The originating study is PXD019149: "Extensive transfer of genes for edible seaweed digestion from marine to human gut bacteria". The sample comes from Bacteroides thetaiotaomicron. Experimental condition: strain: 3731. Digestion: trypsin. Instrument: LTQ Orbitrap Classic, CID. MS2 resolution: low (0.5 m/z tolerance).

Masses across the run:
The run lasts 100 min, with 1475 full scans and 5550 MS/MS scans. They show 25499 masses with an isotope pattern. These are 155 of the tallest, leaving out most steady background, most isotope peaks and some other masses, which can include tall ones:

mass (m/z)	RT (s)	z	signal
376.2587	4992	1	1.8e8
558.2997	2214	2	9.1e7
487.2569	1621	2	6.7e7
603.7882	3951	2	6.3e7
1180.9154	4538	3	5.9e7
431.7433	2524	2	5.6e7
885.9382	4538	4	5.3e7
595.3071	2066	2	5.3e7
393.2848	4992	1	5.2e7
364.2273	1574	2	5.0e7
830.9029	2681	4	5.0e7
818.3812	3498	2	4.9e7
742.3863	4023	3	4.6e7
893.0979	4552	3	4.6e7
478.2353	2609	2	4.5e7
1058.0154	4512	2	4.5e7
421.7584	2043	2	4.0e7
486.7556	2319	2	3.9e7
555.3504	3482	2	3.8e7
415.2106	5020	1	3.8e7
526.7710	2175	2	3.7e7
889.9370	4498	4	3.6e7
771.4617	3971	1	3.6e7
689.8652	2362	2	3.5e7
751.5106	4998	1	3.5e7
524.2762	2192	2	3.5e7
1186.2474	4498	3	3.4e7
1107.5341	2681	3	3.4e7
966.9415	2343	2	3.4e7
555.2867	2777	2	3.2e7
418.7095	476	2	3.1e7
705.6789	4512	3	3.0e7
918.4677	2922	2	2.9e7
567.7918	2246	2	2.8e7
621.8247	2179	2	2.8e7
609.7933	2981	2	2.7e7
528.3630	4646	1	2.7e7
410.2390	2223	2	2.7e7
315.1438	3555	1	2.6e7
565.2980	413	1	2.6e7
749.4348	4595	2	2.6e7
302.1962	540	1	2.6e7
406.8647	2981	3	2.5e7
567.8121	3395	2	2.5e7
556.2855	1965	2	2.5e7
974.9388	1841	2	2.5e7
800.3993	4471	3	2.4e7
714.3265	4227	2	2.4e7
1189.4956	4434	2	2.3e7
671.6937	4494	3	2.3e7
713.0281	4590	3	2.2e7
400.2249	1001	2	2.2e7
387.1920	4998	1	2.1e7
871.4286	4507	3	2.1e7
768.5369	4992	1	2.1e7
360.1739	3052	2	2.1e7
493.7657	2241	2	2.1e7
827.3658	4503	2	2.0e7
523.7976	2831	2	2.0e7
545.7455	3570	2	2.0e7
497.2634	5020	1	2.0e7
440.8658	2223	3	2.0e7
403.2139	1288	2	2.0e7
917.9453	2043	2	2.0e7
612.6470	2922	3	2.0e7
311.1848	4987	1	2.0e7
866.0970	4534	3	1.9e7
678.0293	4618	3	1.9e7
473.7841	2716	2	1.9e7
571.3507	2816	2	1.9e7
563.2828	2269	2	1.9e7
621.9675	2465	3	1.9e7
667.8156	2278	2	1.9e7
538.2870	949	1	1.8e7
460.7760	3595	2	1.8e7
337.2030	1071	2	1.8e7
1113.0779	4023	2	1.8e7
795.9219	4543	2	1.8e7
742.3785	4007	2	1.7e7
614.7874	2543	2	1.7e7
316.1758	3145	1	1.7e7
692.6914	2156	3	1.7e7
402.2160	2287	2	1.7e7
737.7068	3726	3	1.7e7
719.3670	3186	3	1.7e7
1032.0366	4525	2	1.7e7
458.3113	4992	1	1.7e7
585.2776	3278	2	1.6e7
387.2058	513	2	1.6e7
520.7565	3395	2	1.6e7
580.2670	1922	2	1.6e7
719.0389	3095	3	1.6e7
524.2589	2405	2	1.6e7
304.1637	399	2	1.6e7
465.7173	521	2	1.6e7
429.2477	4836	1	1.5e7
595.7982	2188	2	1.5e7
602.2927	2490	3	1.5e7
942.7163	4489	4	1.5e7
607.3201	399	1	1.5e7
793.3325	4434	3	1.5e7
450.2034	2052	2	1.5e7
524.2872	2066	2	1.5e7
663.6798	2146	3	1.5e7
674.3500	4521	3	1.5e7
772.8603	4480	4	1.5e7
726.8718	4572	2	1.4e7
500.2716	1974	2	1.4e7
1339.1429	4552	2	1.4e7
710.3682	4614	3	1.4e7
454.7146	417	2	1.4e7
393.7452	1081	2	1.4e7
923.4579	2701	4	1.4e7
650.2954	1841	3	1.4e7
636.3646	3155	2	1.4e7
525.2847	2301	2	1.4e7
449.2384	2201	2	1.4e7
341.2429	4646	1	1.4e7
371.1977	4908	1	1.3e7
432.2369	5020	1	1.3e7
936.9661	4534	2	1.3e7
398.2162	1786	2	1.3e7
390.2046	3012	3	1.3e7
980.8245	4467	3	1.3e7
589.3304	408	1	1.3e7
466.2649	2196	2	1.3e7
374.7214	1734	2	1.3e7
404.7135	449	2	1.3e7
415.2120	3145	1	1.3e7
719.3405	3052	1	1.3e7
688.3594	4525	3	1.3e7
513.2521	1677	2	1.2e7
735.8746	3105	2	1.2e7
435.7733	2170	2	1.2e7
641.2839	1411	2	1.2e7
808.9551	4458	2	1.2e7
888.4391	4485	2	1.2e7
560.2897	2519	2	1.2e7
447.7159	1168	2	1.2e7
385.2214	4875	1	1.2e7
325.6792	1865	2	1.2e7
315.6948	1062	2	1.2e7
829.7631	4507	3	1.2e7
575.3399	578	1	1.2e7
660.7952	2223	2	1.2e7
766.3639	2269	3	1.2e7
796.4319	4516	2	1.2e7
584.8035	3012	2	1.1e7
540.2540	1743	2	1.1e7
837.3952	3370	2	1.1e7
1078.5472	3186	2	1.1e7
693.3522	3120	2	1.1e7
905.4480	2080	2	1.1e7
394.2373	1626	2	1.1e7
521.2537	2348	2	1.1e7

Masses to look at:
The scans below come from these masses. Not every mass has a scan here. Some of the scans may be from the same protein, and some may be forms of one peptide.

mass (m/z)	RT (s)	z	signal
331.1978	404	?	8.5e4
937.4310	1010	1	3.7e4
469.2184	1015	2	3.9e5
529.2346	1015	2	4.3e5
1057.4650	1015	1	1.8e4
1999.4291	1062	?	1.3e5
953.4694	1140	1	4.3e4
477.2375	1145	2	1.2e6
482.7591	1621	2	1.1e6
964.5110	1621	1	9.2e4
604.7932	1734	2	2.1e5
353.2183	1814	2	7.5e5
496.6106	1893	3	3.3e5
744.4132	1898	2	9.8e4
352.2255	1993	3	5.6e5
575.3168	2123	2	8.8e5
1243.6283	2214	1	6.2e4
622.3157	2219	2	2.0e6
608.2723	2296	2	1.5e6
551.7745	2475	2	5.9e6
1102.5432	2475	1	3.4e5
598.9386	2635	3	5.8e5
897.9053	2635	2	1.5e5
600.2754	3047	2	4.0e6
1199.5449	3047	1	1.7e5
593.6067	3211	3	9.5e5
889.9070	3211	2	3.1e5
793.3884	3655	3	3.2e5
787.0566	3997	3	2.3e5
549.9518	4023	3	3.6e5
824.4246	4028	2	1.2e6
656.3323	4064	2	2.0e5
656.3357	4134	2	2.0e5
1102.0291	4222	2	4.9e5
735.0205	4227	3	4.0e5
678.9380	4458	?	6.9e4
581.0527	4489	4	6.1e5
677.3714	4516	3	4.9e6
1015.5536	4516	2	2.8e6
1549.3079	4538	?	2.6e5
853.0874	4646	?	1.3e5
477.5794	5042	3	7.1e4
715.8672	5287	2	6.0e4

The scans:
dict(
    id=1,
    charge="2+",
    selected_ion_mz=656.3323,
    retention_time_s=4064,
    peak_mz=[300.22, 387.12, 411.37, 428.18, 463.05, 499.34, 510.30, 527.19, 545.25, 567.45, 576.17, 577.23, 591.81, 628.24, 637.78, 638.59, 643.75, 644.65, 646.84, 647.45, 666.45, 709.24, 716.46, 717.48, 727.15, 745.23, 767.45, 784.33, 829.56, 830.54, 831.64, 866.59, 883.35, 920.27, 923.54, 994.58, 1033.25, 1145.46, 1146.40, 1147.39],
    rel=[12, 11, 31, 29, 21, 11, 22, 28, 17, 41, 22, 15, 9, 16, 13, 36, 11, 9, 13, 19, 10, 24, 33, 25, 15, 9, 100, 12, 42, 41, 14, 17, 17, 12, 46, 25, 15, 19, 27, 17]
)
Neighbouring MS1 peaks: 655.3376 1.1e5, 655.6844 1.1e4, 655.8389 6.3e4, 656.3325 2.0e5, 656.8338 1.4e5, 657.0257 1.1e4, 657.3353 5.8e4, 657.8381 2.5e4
Top candidate: EGMAGVTVGVTYK, probability 0.99
From: OmpA family protein (BatF92_16560, A0A0P0FMW7)
Fragment matches:
  767.45 y7
  923.54 y9
  567.45 y5
  411.37 y3
  428.18 b5-H2O
  527.19 b6-H2O
  994.58 y10
  510.30 y4
  647.45 precursor-H2O 2+
  866.59 y8
  545.25 b6
  628.24 b7-H2O
  300.22 b3-H2O
  784.33 b9-H2O
  666.45 y6
  745.23 b8
  591.81 y12 2+

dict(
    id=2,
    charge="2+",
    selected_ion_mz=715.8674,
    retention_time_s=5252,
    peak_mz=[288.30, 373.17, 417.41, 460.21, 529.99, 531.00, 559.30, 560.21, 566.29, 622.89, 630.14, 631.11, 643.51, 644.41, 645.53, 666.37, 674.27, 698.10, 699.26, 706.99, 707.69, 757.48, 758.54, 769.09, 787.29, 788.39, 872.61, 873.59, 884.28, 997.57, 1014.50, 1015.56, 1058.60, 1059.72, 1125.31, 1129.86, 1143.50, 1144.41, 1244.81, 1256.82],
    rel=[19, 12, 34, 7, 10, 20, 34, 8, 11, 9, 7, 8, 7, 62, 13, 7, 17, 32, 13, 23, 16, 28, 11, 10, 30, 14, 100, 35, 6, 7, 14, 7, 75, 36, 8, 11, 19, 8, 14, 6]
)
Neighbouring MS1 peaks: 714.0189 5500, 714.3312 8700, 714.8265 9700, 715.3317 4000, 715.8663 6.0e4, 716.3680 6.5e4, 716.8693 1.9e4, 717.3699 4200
Top candidate: VSDAWDINLELR, probability 0.99
From: OmpA family protein (BatF92_16560, A0A0P0FMW7)
Fragment matches:
  872.61 y7
  1058.60 y8
  644.41 y5
  1059.72 y8 13C
  873.59 y7 13C
  559.30 b5
  417.41 y3
  787.29 b7
  757.48 y6
  706.99 precursor-H2O 2+
  1143.50 b10
  288.30 y2
  674.27 b6
  1014.50 b9
  1244.81 y10
  788.39 b7 13C
  645.53 y5 13C
  373.17 b4
  758.54 y6 13C
  1129.86 y9
  529.99 y8 2+
  622.89 y10 2+
  560.21 b5 13C
  1144.41 b10 13C
  666.37 y11 2+
  1015.56 b9 13C
  997.57 b9-NH3
  1256.82 b11
  884.28 b8-NH3

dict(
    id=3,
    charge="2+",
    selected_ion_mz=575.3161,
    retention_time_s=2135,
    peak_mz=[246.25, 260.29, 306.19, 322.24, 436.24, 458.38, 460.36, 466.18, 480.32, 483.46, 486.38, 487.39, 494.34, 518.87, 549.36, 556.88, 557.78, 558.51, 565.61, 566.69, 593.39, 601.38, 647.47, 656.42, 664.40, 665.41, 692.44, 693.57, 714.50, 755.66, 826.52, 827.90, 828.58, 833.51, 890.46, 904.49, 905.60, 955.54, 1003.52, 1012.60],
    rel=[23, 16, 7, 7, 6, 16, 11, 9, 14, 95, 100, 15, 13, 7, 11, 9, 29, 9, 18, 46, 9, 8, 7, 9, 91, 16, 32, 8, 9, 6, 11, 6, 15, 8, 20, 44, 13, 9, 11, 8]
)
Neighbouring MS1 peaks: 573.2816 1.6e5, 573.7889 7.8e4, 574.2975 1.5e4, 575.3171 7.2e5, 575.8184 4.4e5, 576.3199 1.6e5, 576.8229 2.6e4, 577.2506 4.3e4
Top candidate: HGEAVVVPDVK, probability 0.99
From: PASTA domain-containing protein (KHY35_11885, A0A3E5HDK6)
Fragment matches:
  664.40 a7
  566.69 precursor-H2O 2+
  904.49 b9
  692.44 b7
  246.25 y2
  458.38 y4
  494.34 b5
  905.60 b9 13C
  1003.52 b10
  826.52 y8
  656.42 y6
  593.39 b6
  955.54 y9
  693.57 b7 13C
  1012.60 y10
  306.19 b3-H2O
  755.66 y7

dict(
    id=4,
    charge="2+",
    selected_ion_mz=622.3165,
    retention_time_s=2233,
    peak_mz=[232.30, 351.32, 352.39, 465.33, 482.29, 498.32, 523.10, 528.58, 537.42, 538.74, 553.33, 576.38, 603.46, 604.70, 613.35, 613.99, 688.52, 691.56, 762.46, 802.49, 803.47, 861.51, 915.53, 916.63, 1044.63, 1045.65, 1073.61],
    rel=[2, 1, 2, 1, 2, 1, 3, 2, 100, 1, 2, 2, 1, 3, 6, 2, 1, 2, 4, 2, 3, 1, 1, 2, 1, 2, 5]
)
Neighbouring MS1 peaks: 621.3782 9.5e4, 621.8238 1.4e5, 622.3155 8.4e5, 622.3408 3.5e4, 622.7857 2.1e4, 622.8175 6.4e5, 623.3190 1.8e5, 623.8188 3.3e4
Top candidate: AVPDVADNSSLR, probability 0.90
From: PASTA domain-containing protein (KHY35_11885, A0A3E5HDK6)
Fragment matches:
  537.42 y10 2+
  613.35 precursor-H2O 2+
  1073.61 y10
  762.46 y7
  576.38 y5
  482.29 b5
  553.33 b6

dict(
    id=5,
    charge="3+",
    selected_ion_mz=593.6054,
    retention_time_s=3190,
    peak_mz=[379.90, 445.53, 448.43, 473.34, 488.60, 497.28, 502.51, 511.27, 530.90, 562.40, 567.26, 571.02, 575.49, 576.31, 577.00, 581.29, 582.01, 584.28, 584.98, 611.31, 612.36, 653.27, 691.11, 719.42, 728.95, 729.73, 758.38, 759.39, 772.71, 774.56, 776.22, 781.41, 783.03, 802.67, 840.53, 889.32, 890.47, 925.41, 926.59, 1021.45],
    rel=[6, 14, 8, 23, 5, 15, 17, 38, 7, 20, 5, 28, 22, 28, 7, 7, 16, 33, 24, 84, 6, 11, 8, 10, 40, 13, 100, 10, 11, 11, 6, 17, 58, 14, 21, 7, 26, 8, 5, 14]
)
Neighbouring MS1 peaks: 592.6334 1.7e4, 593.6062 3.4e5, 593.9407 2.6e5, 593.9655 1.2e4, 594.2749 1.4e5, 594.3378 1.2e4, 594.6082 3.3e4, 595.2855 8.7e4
Top candidate: VDYKGGVGNMFYDDAK, probability 0.99
From: OmpA family protein (BatF92_16560, A0A0P0FMW7)
Fragment matches:
  758.38 y6
  611.31 y5
  783.03 y14 2+
  511.27 b10 2+
  890.47 b9
  584.98 b11 2+
  840.53 y15 2+
  781.41 b14 2+
  502.51 y8 2+ or b10-H2O 2+
  1021.45 b10
  445.53 y7 2+ or b9 2+
  719.42 b7
  759.39 y6 13C
  448.43 y4
  889.32 y7
  530.90 y9 2+
  776.22 b8
  612.36 y5 13C

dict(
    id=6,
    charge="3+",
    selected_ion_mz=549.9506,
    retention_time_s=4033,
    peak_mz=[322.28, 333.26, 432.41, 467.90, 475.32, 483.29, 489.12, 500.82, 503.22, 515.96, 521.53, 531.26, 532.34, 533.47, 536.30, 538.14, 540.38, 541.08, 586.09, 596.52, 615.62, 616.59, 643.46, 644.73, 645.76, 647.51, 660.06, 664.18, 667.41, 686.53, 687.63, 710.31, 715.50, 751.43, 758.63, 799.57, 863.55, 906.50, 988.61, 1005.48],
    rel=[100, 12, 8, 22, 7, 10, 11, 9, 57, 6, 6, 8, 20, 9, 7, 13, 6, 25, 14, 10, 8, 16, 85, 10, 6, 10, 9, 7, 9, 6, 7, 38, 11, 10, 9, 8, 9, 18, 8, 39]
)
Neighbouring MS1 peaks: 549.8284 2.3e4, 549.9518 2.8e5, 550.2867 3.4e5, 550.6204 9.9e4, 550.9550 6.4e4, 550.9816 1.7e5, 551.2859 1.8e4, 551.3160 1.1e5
Top candidate: DLMVNEFGVPASQLK, probability 0.99
From: OmpA family protein (BatF92_16560, A0A0P0FMW7)
Fragment matches:
  322.28 y6 2+
  643.46 y6
  503.22 b9 2+
  1005.48 b9
  710.31 y13 2+
  906.50 b8
  751.43 b14 2+
  644.73 y12 2+
  988.61 b9-NH3
  799.57 y8
  475.32 y4

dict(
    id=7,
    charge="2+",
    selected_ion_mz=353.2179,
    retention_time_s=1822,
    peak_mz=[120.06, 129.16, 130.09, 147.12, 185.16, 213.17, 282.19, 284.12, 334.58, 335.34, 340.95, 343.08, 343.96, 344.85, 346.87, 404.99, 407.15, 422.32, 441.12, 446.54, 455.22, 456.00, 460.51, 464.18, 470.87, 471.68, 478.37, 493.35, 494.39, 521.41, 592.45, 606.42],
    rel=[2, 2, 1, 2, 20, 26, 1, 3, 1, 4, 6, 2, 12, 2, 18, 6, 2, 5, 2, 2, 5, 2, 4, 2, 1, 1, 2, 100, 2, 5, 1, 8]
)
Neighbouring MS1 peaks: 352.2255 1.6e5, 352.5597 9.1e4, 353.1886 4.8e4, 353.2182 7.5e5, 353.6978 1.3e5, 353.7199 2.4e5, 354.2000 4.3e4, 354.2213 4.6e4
Top candidate: VLAAGFK, probability 0.70
From: PASTA domain-containing protein (KHY35_11885, A0A3E5HDK6), if the peptide is right
Fragment matches:
  493.35 y5
  213.17 b2
  185.16 a2
  343.96 precursor-H2O 2+
  606.42 y6
  422.32 y4
  284.12 b3
  147.12 y1
  129.16 y1-H2O
  494.39 y5 13C

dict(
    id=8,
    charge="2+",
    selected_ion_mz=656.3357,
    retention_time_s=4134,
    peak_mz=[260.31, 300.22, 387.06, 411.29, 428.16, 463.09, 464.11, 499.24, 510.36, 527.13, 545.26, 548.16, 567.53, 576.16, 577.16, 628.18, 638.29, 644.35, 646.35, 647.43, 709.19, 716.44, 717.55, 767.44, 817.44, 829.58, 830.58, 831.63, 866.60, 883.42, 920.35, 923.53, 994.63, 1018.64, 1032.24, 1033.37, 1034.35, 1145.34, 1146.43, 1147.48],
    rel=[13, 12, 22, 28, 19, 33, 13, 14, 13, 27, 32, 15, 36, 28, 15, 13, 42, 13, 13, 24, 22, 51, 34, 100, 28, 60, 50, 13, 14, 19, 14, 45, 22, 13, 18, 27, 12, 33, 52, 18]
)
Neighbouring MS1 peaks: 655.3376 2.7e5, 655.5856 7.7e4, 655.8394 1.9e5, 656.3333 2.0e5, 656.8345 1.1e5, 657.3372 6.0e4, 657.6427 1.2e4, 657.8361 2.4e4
The same precursor as scan 1. The peaks in common include that scan's b6, y3, y4, y5, y7, y8, y9 and y10.
Top candidate: EGMAGVTVGVTYK, probability 0.99
From: OmpA family protein (BatF92_16560, A0A0P0FMW7)
Fragment matches:
  767.44 y7
  923.53 y9
  567.53 y5
  545.26 b6
  411.29 y3
  647.43 precursor-H2O 2+
  994.63 y10
  428.16 b5-H2O
  883.42 b10-H2O
  866.60 y8
  646.35 b7
  510.36 y4
  300.22 b3-H2O

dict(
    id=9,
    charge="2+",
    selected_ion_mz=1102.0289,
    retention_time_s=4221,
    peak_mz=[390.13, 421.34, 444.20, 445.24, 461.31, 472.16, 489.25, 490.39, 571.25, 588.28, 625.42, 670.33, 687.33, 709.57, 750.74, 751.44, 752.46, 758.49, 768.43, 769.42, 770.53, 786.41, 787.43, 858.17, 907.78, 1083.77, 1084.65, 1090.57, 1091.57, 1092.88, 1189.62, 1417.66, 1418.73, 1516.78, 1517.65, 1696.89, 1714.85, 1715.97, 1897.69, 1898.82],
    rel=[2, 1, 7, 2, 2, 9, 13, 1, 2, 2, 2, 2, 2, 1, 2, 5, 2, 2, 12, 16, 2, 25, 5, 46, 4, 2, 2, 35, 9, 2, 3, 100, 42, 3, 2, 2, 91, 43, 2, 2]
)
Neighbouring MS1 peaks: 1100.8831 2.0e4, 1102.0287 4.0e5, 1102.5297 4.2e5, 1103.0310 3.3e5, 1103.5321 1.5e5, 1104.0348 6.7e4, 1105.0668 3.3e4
Top candidate: GFNAVPTVPMVPESQLDDMR, probability 0.90
From: OmpA family protein (BatF92_16560, A0A0P0FMW7)
Fragment matches:
  1417.66 y12
  1714.85 y15
  858.17 y15 2+
  1715.97 y15 13C
  1418.73 y12 13C
  1090.57 y9
  786.41 b8
  769.42 b8-NH3
  489.25 b5
  768.43 b8-H2O
  472.16 b5-NH3
  1091.57 y9 13C
  787.43 b8 13C
  907.78 y16 2+
  1189.62 y10
  1516.78 y13
  390.13 b4
  758.49 a8
  770.53 b8-NH3 13C
  1517.65 y13 13C
  670.33 b7-NH3
  687.33 b7
  490.39 b5 13C

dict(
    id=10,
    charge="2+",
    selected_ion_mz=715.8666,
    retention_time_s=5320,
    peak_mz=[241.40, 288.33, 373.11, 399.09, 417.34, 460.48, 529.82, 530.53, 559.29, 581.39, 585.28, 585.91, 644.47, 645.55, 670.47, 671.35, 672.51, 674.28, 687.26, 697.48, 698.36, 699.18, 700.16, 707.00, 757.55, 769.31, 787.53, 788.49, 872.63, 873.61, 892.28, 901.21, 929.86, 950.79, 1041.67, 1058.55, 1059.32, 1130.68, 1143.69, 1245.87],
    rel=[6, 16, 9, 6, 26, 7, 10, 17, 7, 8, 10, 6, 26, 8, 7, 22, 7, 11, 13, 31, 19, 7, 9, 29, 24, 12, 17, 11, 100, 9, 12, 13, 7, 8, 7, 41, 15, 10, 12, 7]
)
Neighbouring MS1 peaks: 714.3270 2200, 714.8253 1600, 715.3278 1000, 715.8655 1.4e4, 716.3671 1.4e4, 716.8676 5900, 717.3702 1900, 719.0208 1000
Same precursor as scan 2. Shared peaks include that scan's b10, y2, y3, y5, y6, y7, y8 and y8 2+.
Top candidate: VSDAWDINLELR, probability 0.99
From: OmpA family protein (BatF92_16560, A0A0P0FMW7)
Fragment matches:
  872.63 y7
  1058.55 y8
  707.00 precursor-H2O 2+
  417.34 y3
  644.47 y5
  757.55 y6
  530.53 y4
  787.53 b7
  288.33 y2
  769.31 b7-H2O
  1143.69 b10
  674.28 b6
  788.49 b7 13C
  529.82 y8 2+
  373.11 b4
  873.61 y7 13C
  645.55 y5 13C
  1041.67 y8-NH3
  559.29 b5

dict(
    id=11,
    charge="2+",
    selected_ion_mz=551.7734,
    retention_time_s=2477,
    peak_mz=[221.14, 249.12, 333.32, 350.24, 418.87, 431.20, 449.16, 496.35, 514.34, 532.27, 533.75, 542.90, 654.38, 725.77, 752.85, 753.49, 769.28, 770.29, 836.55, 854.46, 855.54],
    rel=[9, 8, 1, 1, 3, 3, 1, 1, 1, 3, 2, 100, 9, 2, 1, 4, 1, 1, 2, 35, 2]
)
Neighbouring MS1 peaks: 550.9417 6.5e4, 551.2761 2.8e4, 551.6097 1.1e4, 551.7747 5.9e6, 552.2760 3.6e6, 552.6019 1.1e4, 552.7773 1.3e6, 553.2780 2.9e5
Top candidate: TFTVTGYADK, probability 0.99
From: OmpA family protein (BatF92_16560, A0A0P0FMW7)
Fragment matches:
  542.90 precursor-H2O 2+
  854.46 y8
  654.38 y6
  221.14 a2
  249.12 b2
  753.49 y7
  431.20 b4-H2O
  418.87 y8-H2O 2+
  532.27 b5-H2O
  855.54 y8 13C
  350.24 b3
  496.35 y4

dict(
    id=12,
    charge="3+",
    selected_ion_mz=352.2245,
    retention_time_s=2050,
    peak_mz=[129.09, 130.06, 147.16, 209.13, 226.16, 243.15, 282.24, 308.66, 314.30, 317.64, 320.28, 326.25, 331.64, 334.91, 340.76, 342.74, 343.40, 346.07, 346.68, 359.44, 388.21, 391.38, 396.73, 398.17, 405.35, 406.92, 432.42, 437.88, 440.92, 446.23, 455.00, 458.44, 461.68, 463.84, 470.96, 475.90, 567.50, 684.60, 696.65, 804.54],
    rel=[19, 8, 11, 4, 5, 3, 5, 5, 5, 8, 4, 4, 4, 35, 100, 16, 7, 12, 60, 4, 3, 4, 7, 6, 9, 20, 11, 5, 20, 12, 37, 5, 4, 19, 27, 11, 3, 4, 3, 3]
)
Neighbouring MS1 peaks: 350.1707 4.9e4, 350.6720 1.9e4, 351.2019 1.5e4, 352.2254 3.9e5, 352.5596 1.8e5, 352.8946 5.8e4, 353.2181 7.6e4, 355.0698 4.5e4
Top candidate: NKKPEVIVK, probability 0.99
From: OmpA family protein (BatF92_16560, A0A0P0FMW7)
Fragment matches:
  455.00 b8 2+
  470.96 y8 2+
  406.92 y7 2+
  129.09 y1-H2O
  342.74 y6 2+
  446.23 b8-NH3 2+ or b8-H2O 2+
  147.16 y1
  405.35 b7 2+
  458.44 y4
  359.44 y3
  684.60 y6
  243.15 b2

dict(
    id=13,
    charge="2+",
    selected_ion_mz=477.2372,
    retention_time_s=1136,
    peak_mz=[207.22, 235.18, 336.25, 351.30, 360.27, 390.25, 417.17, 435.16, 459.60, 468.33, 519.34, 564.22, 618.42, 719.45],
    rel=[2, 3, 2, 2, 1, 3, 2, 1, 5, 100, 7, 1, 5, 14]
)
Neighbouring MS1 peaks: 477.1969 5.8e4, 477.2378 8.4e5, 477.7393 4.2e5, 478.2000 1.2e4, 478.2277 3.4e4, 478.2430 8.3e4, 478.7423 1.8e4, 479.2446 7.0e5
Top candidate: AYTVETNR, probability 0.99
From: OmpA family protein (BatF92_16560, A0A0P0FMW7)
Fragment matches:
  468.33 precursor-H2O 2+
  719.45 y6
  519.34 y4
  618.42 y5
  235.18 b2
  390.25 y3
  336.25 b3
  207.22 a2
  351.30 y6-H2O 2+
  417.17 b4-H2O

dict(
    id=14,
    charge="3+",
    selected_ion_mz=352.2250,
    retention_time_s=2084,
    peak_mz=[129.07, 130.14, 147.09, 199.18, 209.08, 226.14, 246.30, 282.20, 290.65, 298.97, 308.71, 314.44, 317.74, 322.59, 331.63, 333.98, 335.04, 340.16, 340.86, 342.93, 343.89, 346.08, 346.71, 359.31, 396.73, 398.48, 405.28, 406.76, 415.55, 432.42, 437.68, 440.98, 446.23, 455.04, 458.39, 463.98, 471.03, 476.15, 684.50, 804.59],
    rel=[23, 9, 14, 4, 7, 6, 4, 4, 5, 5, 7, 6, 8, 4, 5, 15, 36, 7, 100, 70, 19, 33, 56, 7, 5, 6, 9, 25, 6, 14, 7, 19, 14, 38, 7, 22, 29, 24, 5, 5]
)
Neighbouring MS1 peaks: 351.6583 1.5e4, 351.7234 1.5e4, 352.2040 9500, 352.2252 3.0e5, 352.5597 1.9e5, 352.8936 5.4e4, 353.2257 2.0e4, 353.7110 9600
The same precursor as scan 12. The peaks in common include that scan's b8 2+, y1, y3, y4, y6, y6 2+, y7 2+ and y8 2+.
Top candidate: NKKPEVIVK, probability 0.99
From: OmpA family protein (BatF92_16560, A0A0P0FMW7)
Fragment matches:
  342.93 y6 2+
  455.04 b8 2+
  346.08 precursor-H2O 3+
  471.03 y8 2+
  406.76 y7 2+
  129.07 y1-H2O
  333.98 y6-H2O 2+
  446.23 b8-NH3 2+ or b8-H2O 2+
  147.09 y1
  405.28 b7 2+
  359.31 y3
  458.39 y4
  314.44 y8 3+
  684.50 y6
  246.30 y2

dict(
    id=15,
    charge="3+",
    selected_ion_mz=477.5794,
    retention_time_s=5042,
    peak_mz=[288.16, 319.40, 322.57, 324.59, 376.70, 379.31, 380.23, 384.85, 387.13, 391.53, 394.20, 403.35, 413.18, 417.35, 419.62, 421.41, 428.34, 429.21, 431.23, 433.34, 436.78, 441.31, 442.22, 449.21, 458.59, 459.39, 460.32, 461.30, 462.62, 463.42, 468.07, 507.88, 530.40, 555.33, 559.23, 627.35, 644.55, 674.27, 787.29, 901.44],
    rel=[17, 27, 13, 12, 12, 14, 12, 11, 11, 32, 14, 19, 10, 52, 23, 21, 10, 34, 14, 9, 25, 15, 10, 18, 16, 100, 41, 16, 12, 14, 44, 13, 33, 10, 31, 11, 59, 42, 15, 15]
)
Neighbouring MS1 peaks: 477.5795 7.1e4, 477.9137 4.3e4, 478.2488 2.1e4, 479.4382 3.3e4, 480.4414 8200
The same neutral mass as scan 10, in a different charge state, but 5 min earlier. Shared peaks include scan 10's b5, b6, b7, y2, y3, y4 and y5.
Top candidate: VSDAWDINLELR, probability 0.99
From: OmpA family protein (BatF92_16560, A0A0P0FMW7)
Fragment matches:
  644.55 y5
  417.35 y3
  674.27 b6
  530.40 y4
  559.23 b5
  436.78 y7 2+
  288.16 y2
  901.44 b8
  787.29 b7
  379.31 y6 2+
  394.20 b7 2+
  507.88 b9 2+
  627.35 y5-NH3

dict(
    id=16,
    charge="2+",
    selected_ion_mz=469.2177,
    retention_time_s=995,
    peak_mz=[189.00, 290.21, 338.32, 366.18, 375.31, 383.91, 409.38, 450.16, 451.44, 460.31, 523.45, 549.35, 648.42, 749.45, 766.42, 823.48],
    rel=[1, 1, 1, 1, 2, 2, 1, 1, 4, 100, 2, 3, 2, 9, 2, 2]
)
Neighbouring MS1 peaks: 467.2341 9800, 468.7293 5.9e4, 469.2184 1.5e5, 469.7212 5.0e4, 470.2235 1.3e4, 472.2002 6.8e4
Top candidate: GMTVDEASK, probability 0.90
From: PASTA domain-containing protein (KHY35_11885, A0A3E5HDK6)
Fragment matches:
  460.31 precursor-H2O 2+
  749.45 y7
  549.35 y5
  648.42 y6
  290.21 b3

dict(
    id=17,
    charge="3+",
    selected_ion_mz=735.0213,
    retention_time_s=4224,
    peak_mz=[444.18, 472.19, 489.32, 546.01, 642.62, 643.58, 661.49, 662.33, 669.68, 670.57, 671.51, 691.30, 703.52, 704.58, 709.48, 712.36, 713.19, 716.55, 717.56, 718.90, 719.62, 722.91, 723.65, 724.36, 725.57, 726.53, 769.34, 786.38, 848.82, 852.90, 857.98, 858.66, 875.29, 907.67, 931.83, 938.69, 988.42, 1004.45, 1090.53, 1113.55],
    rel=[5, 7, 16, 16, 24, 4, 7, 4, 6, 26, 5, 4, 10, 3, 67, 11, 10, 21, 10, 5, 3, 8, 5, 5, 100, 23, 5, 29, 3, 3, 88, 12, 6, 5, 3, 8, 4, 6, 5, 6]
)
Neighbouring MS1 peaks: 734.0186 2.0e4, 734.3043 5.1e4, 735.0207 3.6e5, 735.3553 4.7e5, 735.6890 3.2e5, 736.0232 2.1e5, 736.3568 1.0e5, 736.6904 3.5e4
Same neutral mass as scan 9, in a different charge state and at about the same time. Recurring here: that scan's b5, b8, y9, y15 2+ and y16 2+.
Top candidate: GFNAVPTVPMVPESQLDDMR, probability 0.60
From: OmpA family protein (BatF92_16560, A0A0P0FMW7), if the peptide is right
Fragment matches:
  857.98 y15 2+
  709.48 y12 2+
  786.38 b8
  670.57 b13 2+
  489.32 b5
  546.01 y9 2+
  472.19 b5-NH3
  1113.55 b11
  907.67 y16 2+
  1090.53 y9

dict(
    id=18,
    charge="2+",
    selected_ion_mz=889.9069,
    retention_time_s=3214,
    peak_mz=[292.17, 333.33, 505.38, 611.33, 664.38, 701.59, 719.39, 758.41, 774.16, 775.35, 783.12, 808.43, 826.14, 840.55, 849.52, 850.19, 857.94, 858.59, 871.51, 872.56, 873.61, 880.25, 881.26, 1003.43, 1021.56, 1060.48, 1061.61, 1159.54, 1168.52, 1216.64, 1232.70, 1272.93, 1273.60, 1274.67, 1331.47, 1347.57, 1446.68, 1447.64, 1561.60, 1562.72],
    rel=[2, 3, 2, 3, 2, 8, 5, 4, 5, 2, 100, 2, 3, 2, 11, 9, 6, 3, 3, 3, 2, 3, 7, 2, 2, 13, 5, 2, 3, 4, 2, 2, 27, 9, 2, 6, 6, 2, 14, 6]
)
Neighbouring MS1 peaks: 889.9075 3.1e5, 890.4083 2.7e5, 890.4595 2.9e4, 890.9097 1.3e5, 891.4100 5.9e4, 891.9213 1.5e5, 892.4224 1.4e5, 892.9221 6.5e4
The same neutral mass as scan 5, in a different charge state and at about the same time. Shared peaks include scan 5's b7, b10, y5 and y14 2+.
Top candidate: VDYKGGVGNMFYDDAK, probability 0.99
From: OmpA family protein (BatF92_16560, A0A0P0FMW7)
Fragment matches:
  783.12 y14 2+
  1273.60 y12
  1561.60 b14
  1060.48 y9
  1274.67 y12 13C
  1446.68 b13
  1562.72 b14 13C
  719.39 b7
  1061.61 y9 13C
  1216.64 y11
  611.33 y5
  872.56 b9-H2O
  871.51 y7-H2O
  333.33 y3
  1168.52 b11
  1159.54 y10
  1021.56 b10
  873.61 b9-H2O 13C
  1447.64 b13 13C

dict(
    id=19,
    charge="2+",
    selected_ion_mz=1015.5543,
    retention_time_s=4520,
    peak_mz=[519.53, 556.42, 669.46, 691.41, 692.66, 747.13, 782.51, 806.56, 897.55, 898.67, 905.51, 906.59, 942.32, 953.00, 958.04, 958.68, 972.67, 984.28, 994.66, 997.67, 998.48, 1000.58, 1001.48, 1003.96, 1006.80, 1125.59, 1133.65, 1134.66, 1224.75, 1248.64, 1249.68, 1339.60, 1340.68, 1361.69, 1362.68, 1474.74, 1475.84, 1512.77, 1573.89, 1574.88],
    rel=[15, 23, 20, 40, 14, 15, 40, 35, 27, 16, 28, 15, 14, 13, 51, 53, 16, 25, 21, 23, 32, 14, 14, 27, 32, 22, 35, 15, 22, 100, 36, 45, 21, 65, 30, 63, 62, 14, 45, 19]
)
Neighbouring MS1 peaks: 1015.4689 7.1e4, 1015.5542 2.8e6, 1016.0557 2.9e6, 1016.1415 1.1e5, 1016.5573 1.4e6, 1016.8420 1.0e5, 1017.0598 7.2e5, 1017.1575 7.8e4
Top candidate: DKNVVLIDDIVDTAGTITK, probability 0.99
From: ribose-phosphate diphosphokinase (PO127_07475, A0AAP3SEQ9)
Fragment matches:
  1248.64 y12
  1361.69 y13
  1474.74 y14
  1475.84 y14 13C
  958.04 y18 2+
  1573.89 y15
  1339.60 b12
  782.51 b7
  691.41 y7
  1249.68 y12 13C
  1133.65 y11
  806.56 y8
  1006.80 precursor-H2O 2+
  1362.68 y13 13C
  905.51 y9
  897.55 b8
  556.42 b5
  1125.59 b10
  1224.75 b11
  1340.68 b12 13C
  669.46 b6
  1574.88 y15 13C
  898.67 b8 13C
  906.59 y9 13C
  1134.66 y11 13C
  1001.48 y10-NH3
  1000.58 y10-H2O

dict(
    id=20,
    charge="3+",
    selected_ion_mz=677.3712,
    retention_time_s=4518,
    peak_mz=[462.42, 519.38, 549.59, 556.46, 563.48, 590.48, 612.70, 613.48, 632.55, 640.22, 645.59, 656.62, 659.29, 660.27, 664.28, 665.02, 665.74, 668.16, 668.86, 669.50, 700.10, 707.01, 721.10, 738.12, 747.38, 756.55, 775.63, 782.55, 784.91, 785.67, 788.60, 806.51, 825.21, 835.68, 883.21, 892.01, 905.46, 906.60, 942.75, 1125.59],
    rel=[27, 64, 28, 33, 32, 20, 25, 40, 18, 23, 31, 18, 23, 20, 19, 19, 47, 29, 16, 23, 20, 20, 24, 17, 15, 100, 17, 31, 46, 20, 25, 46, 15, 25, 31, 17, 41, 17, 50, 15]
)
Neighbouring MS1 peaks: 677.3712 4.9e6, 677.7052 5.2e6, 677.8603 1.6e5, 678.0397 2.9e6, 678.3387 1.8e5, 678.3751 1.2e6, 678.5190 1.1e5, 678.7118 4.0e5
Same neutral mass as scan 19, in a different charge state and at about the same time. Shared peaks include that scan's b5, b6, b7, b10, y8 and y9.
Top candidate: DKNVVLIDDIVDTAGTITK, probability 0.99
From: ribose-phosphate diphosphokinase (PO127_07475, A0AAP3SEQ9)
Fragment matches:
  756.55 b14 2+
  519.38 y5
  942.75 b18 2+
  806.51 y8
  784.91 b15 2+
  905.46 y9
  556.46 b5
  563.48 b10 2+
  782.55 b7
  883.21 b17-H2O 2+
  462.42 y4
  835.68 b16 2+
  721.10 b13 2+
  669.50 b6
  590.48 y6
  738.12 y14 2+
  892.01 b17 2+
  906.60 y9 13C
  1125.59 b10

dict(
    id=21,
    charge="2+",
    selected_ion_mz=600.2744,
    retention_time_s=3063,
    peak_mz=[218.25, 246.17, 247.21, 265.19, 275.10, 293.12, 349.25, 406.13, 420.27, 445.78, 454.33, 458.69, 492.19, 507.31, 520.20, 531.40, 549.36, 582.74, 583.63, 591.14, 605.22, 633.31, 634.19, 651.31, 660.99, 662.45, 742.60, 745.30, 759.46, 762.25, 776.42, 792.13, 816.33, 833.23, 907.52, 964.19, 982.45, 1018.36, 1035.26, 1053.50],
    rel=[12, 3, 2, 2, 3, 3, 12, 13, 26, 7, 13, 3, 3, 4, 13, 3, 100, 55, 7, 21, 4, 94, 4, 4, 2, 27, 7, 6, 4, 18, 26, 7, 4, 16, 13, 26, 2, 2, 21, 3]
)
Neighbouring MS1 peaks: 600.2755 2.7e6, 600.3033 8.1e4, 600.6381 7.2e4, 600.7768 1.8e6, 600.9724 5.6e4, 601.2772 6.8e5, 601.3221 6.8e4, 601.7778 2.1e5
Top candidate: EYMNIEAMAK, probability 0.99
From: OmpA family protein (BatF92_16560, A0A0P0FMW7)
Fragment matches:
  549.36 y5
  633.31 b5-H2O
  662.45 y6
  420.27 y4
  776.42 y7
  591.14 precursor-H2O 2+
  762.25 b6-H2O
  406.13 b3-H2O
  907.52 y8
  454.33 y8 2+
  520.20 b4-H2O
  218.25 y2
  349.25 y3
  759.46 y7-NH3
  634.19 b5-H2O 13C
  651.31 b5
  531.40 y5-H2O
  275.10 b2-H2O
  293.12 b2
  982.45 b8
  265.19 a2

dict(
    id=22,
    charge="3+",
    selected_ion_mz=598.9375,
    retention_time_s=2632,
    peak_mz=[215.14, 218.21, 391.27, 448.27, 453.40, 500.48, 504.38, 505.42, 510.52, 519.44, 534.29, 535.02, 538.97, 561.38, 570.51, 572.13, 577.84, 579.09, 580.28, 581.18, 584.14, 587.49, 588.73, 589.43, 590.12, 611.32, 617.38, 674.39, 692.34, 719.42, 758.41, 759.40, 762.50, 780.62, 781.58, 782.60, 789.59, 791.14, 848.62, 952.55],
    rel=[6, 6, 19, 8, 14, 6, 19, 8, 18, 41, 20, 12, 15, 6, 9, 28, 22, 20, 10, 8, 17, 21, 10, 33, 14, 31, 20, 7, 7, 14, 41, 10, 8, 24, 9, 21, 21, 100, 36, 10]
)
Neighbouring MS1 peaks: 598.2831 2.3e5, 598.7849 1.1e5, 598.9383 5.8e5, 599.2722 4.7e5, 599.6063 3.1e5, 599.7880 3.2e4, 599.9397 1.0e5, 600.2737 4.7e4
Compared with scan 18, this peptide measures about 15.99 Da heavier. Shared peaks include that scan's b7 and y5. Moved by the same mass, divided by the ion's charge: that scan's y14 2+ to 791.14.
Top candidate: VDYKGGVGNM[+15.9949]FYDDAK, probability 0.99
From: OmpA family protein (BatF92_16560, A0A0P0FMW7)
Fragment matches:
  791.14 y14 2+
  758.41 y6
  519.44 b10 2+
  848.62 y15 2+
  611.32 y5
  780.62 b14-H2O 2+
  789.59 b14 2+
  510.52 y8 2+ or b10-H2O 2+
  538.97 y9 2+
  453.40 y7 2+
  719.42 b7
  759.40 y6 13C
  448.27 y4
  674.39 b12 2+
  215.14 b2
  218.21 y2

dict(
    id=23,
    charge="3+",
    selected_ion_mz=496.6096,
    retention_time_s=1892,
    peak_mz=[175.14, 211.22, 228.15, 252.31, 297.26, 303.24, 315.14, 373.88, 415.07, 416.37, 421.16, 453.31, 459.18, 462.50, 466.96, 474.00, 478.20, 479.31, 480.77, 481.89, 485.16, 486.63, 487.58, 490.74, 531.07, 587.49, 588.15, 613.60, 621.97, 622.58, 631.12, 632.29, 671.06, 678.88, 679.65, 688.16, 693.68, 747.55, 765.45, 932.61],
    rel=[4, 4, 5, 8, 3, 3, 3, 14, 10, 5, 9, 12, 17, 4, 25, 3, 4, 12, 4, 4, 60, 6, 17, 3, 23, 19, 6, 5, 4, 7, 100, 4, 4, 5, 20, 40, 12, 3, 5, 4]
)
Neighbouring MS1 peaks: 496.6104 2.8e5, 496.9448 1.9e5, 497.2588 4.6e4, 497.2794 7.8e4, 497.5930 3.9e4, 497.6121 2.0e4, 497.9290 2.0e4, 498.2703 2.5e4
Top candidate: LNSLKGENESLKR, probability 0.99
From: OmpA family protein (BatF92_16560, A0A0P0FMW7)
Fragment matches:
  631.12 y11 2+
  688.16 y12 2+
  466.96 y8 2+
  531.07 y9 2+
  587.49 y10 2+
  459.18 y12 3+
  373.88 y6 2+
  453.31 y12-H2O 3+ or y12-NH3 3+
  415.07 y11-H2O 3+
  421.16 y11 3+
  252.31 y4 2+
  228.15 b2
  613.60 b6
  416.37 y3
  175.14 y1
  932.61 y8
  621.97 y11-H2O 2+
  211.22 b2-NH3
  315.14 b3
  303.24 y2
  297.26 b3-H2O
  490.74 precursor-H2O 3+

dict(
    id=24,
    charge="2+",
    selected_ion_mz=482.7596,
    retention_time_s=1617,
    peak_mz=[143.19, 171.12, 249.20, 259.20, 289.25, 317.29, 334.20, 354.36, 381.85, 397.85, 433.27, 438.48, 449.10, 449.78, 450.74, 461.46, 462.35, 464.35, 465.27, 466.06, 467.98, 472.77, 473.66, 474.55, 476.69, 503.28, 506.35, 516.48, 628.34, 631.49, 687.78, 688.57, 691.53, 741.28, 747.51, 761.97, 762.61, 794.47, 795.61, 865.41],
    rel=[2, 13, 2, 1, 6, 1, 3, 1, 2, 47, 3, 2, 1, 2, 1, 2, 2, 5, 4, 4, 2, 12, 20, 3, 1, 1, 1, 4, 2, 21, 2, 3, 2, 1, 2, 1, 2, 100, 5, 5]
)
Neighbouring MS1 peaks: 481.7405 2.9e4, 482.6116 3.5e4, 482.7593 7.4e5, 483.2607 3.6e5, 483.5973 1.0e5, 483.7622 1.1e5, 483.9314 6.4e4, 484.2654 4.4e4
Top candidate: VAYN[+0.9840]GLQAK, probability 0.99
From: OmpA family protein (BatF92_16560, A0A0P0FMW7)
Fragment matches:
  794.47 y7
  397.85 y7 2+
  631.49 y6
  473.66 precursor-H2O 2+
  171.12 b2
  865.41 y8
  795.61 y7 13C
  516.48 y5
  334.20 b3
  433.27 y8 2+
  747.51 b7
  143.19 a2

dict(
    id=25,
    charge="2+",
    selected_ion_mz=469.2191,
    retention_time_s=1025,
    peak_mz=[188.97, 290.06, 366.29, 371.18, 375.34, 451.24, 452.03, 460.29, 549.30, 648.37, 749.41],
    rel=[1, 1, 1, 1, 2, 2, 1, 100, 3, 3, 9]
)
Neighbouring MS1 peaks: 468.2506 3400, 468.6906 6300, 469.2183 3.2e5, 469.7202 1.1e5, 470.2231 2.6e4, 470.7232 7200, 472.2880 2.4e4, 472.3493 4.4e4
The same precursor as scan 16. Shared peaks include that scan's y5, y6 and y7.
Top candidate: GMTVDEASK, probability 0.90
From: PASTA domain-containing protein (KHY35_11885, A0A3E5HDK6)
Fragment matches:
  460.29 precursor-H2O 2+
  749.41 y7
  549.30 y5
  648.37 y6
  371.18 b4-H2O

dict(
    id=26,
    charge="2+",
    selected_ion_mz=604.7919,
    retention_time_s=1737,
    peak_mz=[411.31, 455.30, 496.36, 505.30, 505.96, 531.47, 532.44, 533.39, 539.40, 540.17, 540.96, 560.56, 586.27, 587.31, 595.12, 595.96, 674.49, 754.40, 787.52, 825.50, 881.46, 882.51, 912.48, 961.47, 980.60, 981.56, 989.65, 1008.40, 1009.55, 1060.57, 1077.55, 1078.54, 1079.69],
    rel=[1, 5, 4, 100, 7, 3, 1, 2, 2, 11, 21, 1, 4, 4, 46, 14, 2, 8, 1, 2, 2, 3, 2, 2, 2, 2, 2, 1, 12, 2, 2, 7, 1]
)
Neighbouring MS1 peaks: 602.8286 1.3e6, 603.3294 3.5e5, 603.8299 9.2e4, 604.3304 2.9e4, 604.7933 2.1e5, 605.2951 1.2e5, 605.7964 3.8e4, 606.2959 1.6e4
Top candidate: GAAPSAN[+0.9840]DLYTK, probability 0.95
From: OmpA family protein (BatF92_16560, A0A0P0FMW7)
Fragment matches:
  505.30 y9 2+
  540.96 y10 2+
  1009.55 y9
  754.40 y6
  455.30 b6
  496.36 y9-H2O 2+
  961.47 b10
  411.31 y3

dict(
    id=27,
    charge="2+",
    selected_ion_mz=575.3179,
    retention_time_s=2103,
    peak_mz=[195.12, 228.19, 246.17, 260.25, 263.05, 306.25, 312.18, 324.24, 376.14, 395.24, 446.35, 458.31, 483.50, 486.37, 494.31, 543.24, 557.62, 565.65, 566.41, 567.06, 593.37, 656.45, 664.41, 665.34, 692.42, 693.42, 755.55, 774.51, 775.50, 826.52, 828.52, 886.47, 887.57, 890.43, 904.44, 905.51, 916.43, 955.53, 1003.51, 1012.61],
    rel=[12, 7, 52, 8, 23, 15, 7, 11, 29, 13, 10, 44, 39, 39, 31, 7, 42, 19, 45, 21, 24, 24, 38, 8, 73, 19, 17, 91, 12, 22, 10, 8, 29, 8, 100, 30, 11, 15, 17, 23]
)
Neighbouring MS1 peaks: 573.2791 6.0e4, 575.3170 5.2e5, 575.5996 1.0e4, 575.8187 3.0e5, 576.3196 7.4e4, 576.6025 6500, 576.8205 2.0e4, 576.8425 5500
The same precursor as scan 3. Shared peaks include scan 3's b10, y2, y4, y6, y7, y8, y9 and y10.
Top candidate: HGEAVVVPDVK, probability 0.99
From: PASTA domain-containing protein (KHY35_11885, A0A3E5HDK6)
Fragment matches:
  904.44 b9
  692.42 b7
  246.17 y2
  566.41 precursor-H2O 2+
  458.31 y4
  494.31 b5
  905.51 b9 13C
  593.37 b6
  656.45 y6
  1012.61 y10
  826.52 y8
  693.42 b7 13C
  1003.51 b10
  755.55 y7
  955.53 y9
  306.25 b3-H2O
  395.24 b4
  195.12 b2
  324.24 b3
  886.47 b9-H2O
  228.19 y2-H2O

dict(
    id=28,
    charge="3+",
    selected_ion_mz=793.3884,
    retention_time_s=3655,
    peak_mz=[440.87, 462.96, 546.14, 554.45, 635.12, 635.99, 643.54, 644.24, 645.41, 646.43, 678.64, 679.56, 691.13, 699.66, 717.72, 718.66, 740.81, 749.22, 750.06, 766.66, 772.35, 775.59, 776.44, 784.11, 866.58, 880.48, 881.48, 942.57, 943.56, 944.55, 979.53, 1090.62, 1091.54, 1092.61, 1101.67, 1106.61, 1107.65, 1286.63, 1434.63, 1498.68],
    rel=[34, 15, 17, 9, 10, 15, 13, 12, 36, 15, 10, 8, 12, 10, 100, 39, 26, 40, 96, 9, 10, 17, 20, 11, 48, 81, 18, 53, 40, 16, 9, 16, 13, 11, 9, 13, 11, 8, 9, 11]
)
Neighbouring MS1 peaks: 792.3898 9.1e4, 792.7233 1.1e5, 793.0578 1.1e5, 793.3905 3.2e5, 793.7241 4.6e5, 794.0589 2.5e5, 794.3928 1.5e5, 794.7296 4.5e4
Top candidate: RGFNAVPTVPMVPESQLDDM[+15.9949]R via the M+3 peak, probability 0.40
From: OmpA family protein (BatF92_16560, A0A0P0FMW7), if the peptide is right
Fragment matches:
  717.72 y12 2+
  880.48 y7
  942.57 b9
  943.56 b9 13C
  645.41 b6
  440.87 y7 2+
  776.44 y6-NH3
  881.48 y7 13C
  646.43 b6 13C
  1106.61 y9
  1107.65 y9 13C

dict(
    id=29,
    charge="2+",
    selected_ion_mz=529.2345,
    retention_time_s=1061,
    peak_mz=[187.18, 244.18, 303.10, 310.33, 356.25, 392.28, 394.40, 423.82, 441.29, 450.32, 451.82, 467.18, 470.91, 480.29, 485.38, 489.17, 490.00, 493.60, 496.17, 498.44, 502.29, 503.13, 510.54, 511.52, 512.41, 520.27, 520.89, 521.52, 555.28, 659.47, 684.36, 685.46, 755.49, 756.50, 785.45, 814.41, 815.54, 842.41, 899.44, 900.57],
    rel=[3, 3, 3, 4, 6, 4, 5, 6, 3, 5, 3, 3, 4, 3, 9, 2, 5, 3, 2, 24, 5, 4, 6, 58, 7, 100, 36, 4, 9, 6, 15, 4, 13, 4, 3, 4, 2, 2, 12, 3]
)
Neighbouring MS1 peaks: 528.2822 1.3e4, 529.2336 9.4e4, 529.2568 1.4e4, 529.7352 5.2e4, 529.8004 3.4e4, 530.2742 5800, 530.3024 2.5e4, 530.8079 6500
Top candidate: GTGSAEYNMK, probability 0.99
From: OmpA family protein (BatF92_16560, A0A0P0FMW7)
Fragment matches:
  520.27 precursor-H2O 2+
  684.36 y5
  755.49 y6
  899.44 y8
  555.28 y4
  485.38 b6-H2O
  356.25 b5-H2O
  450.32 y8 2+
  392.28 y3
  685.46 y5 13C
  756.50 y6 13C
  303.10 b4
  900.57 y8 13C
  842.41 y7

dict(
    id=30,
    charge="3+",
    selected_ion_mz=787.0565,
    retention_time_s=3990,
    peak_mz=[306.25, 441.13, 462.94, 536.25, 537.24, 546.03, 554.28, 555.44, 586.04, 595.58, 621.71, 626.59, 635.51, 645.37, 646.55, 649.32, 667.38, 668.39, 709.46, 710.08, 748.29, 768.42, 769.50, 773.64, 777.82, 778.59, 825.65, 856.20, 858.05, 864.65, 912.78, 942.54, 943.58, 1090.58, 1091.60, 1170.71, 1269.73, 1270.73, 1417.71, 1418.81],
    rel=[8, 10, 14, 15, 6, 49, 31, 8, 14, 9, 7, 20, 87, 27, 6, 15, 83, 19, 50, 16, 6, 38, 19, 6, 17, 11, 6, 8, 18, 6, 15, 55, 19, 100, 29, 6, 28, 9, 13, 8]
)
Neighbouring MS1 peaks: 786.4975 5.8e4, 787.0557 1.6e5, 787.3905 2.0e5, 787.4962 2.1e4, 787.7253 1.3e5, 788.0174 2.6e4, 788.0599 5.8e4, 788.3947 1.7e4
Compared with scan 9, the neutral mass is about 156.10 Da heavier. Shared peaks include scan 9's y9, y12 and y15 2+. Shifted by that mass: scan 9's b5 to 645.37 (b6 here), b8 to 942.54 (b9 here).
Top candidate: RGFNAVPTVPMVPESQLDDMR, probability 0.99
From: OmpA family protein (BatF92_16560, A0A0P0FMW7)
Fragment matches:
  1090.58 y9
  635.51 b12 2+
  942.54 b9
  709.46 y12 2+
  546.03 y9 2+
  1091.60 y9 13C
  1269.73 b12
  645.37 b6
  626.59 b12-H2O 2+
  943.58 b9 13C
  858.05 y15 2+
  536.25 y4
  912.78 b17 2+
  649.32 y5
  462.94 b9-H2O 2+
  586.04 b11 2+
  1417.71 y12
  595.58 y10 2+
  1270.73 b12 13C
  1418.81 y12 13C
  856.20 b16 2+
  306.25 y2
  1170.71 b11
  646.55 b6 13C
  748.29 b14 2+
  537.24 y4 13C

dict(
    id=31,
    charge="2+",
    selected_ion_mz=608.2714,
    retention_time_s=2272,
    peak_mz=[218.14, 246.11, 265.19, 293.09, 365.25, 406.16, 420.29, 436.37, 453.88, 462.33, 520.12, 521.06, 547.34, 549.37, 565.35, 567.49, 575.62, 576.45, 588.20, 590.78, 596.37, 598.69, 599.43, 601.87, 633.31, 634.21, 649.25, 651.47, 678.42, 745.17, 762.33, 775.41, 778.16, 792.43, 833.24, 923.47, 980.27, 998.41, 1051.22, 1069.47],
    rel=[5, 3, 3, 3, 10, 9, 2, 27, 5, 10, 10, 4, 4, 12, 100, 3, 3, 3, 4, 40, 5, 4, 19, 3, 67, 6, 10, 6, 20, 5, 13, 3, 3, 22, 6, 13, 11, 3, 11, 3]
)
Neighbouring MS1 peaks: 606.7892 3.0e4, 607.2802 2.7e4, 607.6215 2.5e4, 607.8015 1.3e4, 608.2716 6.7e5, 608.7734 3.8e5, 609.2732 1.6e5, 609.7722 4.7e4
Compared with scan 21, this peptide measures about 15.99 Da heavier. The peaks in common include that scan's b2, b5 and y2. Moved by the same mass: scan 21's b8 to 998.41, y3 to 365.25, y4 to 436.37, y5 to 565.35, y6 to 678.42.
Top candidate: EYMNIEAM[+15.9949]AK, probability 0.99
From: OmpA family protein (BatF92_16560, A0A0P0FMW7)
Fragment matches:
  565.35 y5
  633.31 b5-H2O
  436.37 y4
  792.43 y7
  678.42 y6
  599.43 precursor-H2O 2+
  923.47 y8
  762.33 b6-H2O
  520.12 b4-H2O
  365.25 y3
  462.33 y8 2+
  406.16 b3-H2O
  634.21 b5-H2O 13C
  651.47 b5
  218.14 y2
  547.34 y5-H2O
  521.06 b4-H2O 13C
  775.41 y7-NH3
  293.09 b2
  1069.47 b9
  265.19 a2
  998.41 b8

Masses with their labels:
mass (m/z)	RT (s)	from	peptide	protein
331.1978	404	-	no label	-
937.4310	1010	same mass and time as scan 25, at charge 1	GMTVDEASK	PASTA domain-containing protein (A0A3E5HDK6)
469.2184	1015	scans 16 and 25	GMTVDEASK	PASTA domain-containing protein (A0A3E5HDK6)
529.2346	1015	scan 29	GTGSAEYNMK	OmpA family protein (A0A0P0FMW7)
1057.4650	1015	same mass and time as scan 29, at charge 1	GTGSAEYNMK	OmpA family protein (A0A0P0FMW7)
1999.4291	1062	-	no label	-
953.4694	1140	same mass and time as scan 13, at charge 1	AYTVETNR	OmpA family protein (A0A0P0FMW7)
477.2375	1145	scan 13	AYTVETNR	OmpA family protein (A0A0P0FMW7)
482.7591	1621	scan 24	VAYN[+0.9840]GLQAK	OmpA family protein (A0A0P0FMW7)
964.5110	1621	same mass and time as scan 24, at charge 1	VAYN[+0.9840]GLQAK	OmpA family protein (A0A0P0FMW7)
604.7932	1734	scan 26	GAAPSAN[+0.9840]DLYTK	OmpA family protein (A0A0P0FMW7)
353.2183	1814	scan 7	VLAAGFK (uncertain)	PASTA domain-containing protein (A0A3E5HDK6), if the peptide is right
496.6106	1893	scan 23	LNSLKGENESLKR	OmpA family protein (A0A0P0FMW7)
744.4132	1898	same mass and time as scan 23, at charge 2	LNSLKGENESLKR	OmpA family protein (A0A0P0FMW7)
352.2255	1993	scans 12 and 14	NKKPEVIVK	OmpA family protein (A0A0P0FMW7)
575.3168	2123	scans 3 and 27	HGEAVVVPDVK	PASTA domain-containing protein (A0A3E5HDK6)
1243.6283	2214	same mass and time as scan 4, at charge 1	AVPDVADNSSLR	PASTA domain-containing protein (A0A3E5HDK6)
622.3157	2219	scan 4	AVPDVADNSSLR	PASTA domain-containing protein (A0A3E5HDK6)
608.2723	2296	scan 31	EYMNIEAM[+15.9949]AK	OmpA family protein (A0A0P0FMW7)
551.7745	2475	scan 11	TFTVTGYADK	OmpA family protein (A0A0P0FMW7)
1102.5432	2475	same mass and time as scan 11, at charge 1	TFTVTGYADK	OmpA family protein (A0A0P0FMW7)
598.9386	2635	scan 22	VDYKGGVGNM[+15.9949]FYDDAK	OmpA family protein (A0A0P0FMW7)
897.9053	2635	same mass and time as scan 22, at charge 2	VDYKGGVGNM[+15.9949]FYDDAK	OmpA family protein (A0A0P0FMW7)
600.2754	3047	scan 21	EYMNIEAMAK	OmpA family protein (A0A0P0FMW7)
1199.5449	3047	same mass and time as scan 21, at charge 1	EYMNIEAMAK	OmpA family protein (A0A0P0FMW7)
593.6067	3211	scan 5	VDYKGGVGNMFYDDAK	OmpA family protein (A0A0P0FMW7)
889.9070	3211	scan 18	VDYKGGVGNMFYDDAK	OmpA family protein (A0A0P0FMW7)
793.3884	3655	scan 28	RGFNAVPTVPMVPESQLDDM[+15.9949]R via the M+3 peak (only a guess)	OmpA family protein (A0A0P0FMW7), if the peptide is right
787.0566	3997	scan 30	RGFNAVPTVPMVPESQLDDMR	OmpA family protein (A0A0P0FMW7)
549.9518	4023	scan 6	DLMVNEFGVPASQLK	OmpA family protein (A0A0P0FMW7)
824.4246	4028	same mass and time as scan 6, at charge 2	DLMVNEFGVPASQLK	OmpA family protein (A0A0P0FMW7)
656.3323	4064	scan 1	EGMAGVTVGVTYK	OmpA family protein (A0A0P0FMW7)
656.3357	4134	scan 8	EGMAGVTVGVTYK	OmpA family protein (A0A0P0FMW7)
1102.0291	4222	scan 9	GFNAVPTVPMVPESQLDDMR	OmpA family protein (A0A0P0FMW7)
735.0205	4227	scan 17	GFNAVPTVPMVPESQLDDMR (uncertain)	OmpA family protein (A0A0P0FMW7), if the peptide is right
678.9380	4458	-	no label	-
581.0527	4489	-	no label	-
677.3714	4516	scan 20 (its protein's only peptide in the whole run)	DKNVVLIDDIVDTAGTITK	ribose-phosphate diphosphokinase (A0AAP3SEQ9) (rests on one peptide)
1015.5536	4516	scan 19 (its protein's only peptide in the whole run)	DKNVVLIDDIVDTAGTITK	ribose-phosphate diphosphokinase (A0AAP3SEQ9) (rests on one peptide)
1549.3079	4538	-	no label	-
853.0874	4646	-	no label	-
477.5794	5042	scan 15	VSDAWDINLELR	OmpA family protein (A0A0P0FMW7)
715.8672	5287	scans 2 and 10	VSDAWDINLELR	OmpA family protein (A0A0P0FMW7)

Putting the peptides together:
- Scans 1, 2, 5, 6, 8, 9, 10, 11, 12, 13, 14, 15, 18, 21, 22, 23, 24, 26, 29, 30 and 31: 14 peptides of OmpA family protein (BatF92_16560, A0A0P0FMW7). These scans cover residues 29-36, 86-106, 179-190, 204-216, 220-240, 243-255, 262-270, 294-303, 312-331 and 342-372 of its 381 residues. Scans 17 and 28 may belong here too.
- Scans 3, 4, 16, 25 and 27: 3 peptides of PASTA domain-containing protein (KHY35_11885, A0A3E5HDK6). These scans cover residues 43-62 and 117-128 of its 216 residues. Scan 7 may belong here too.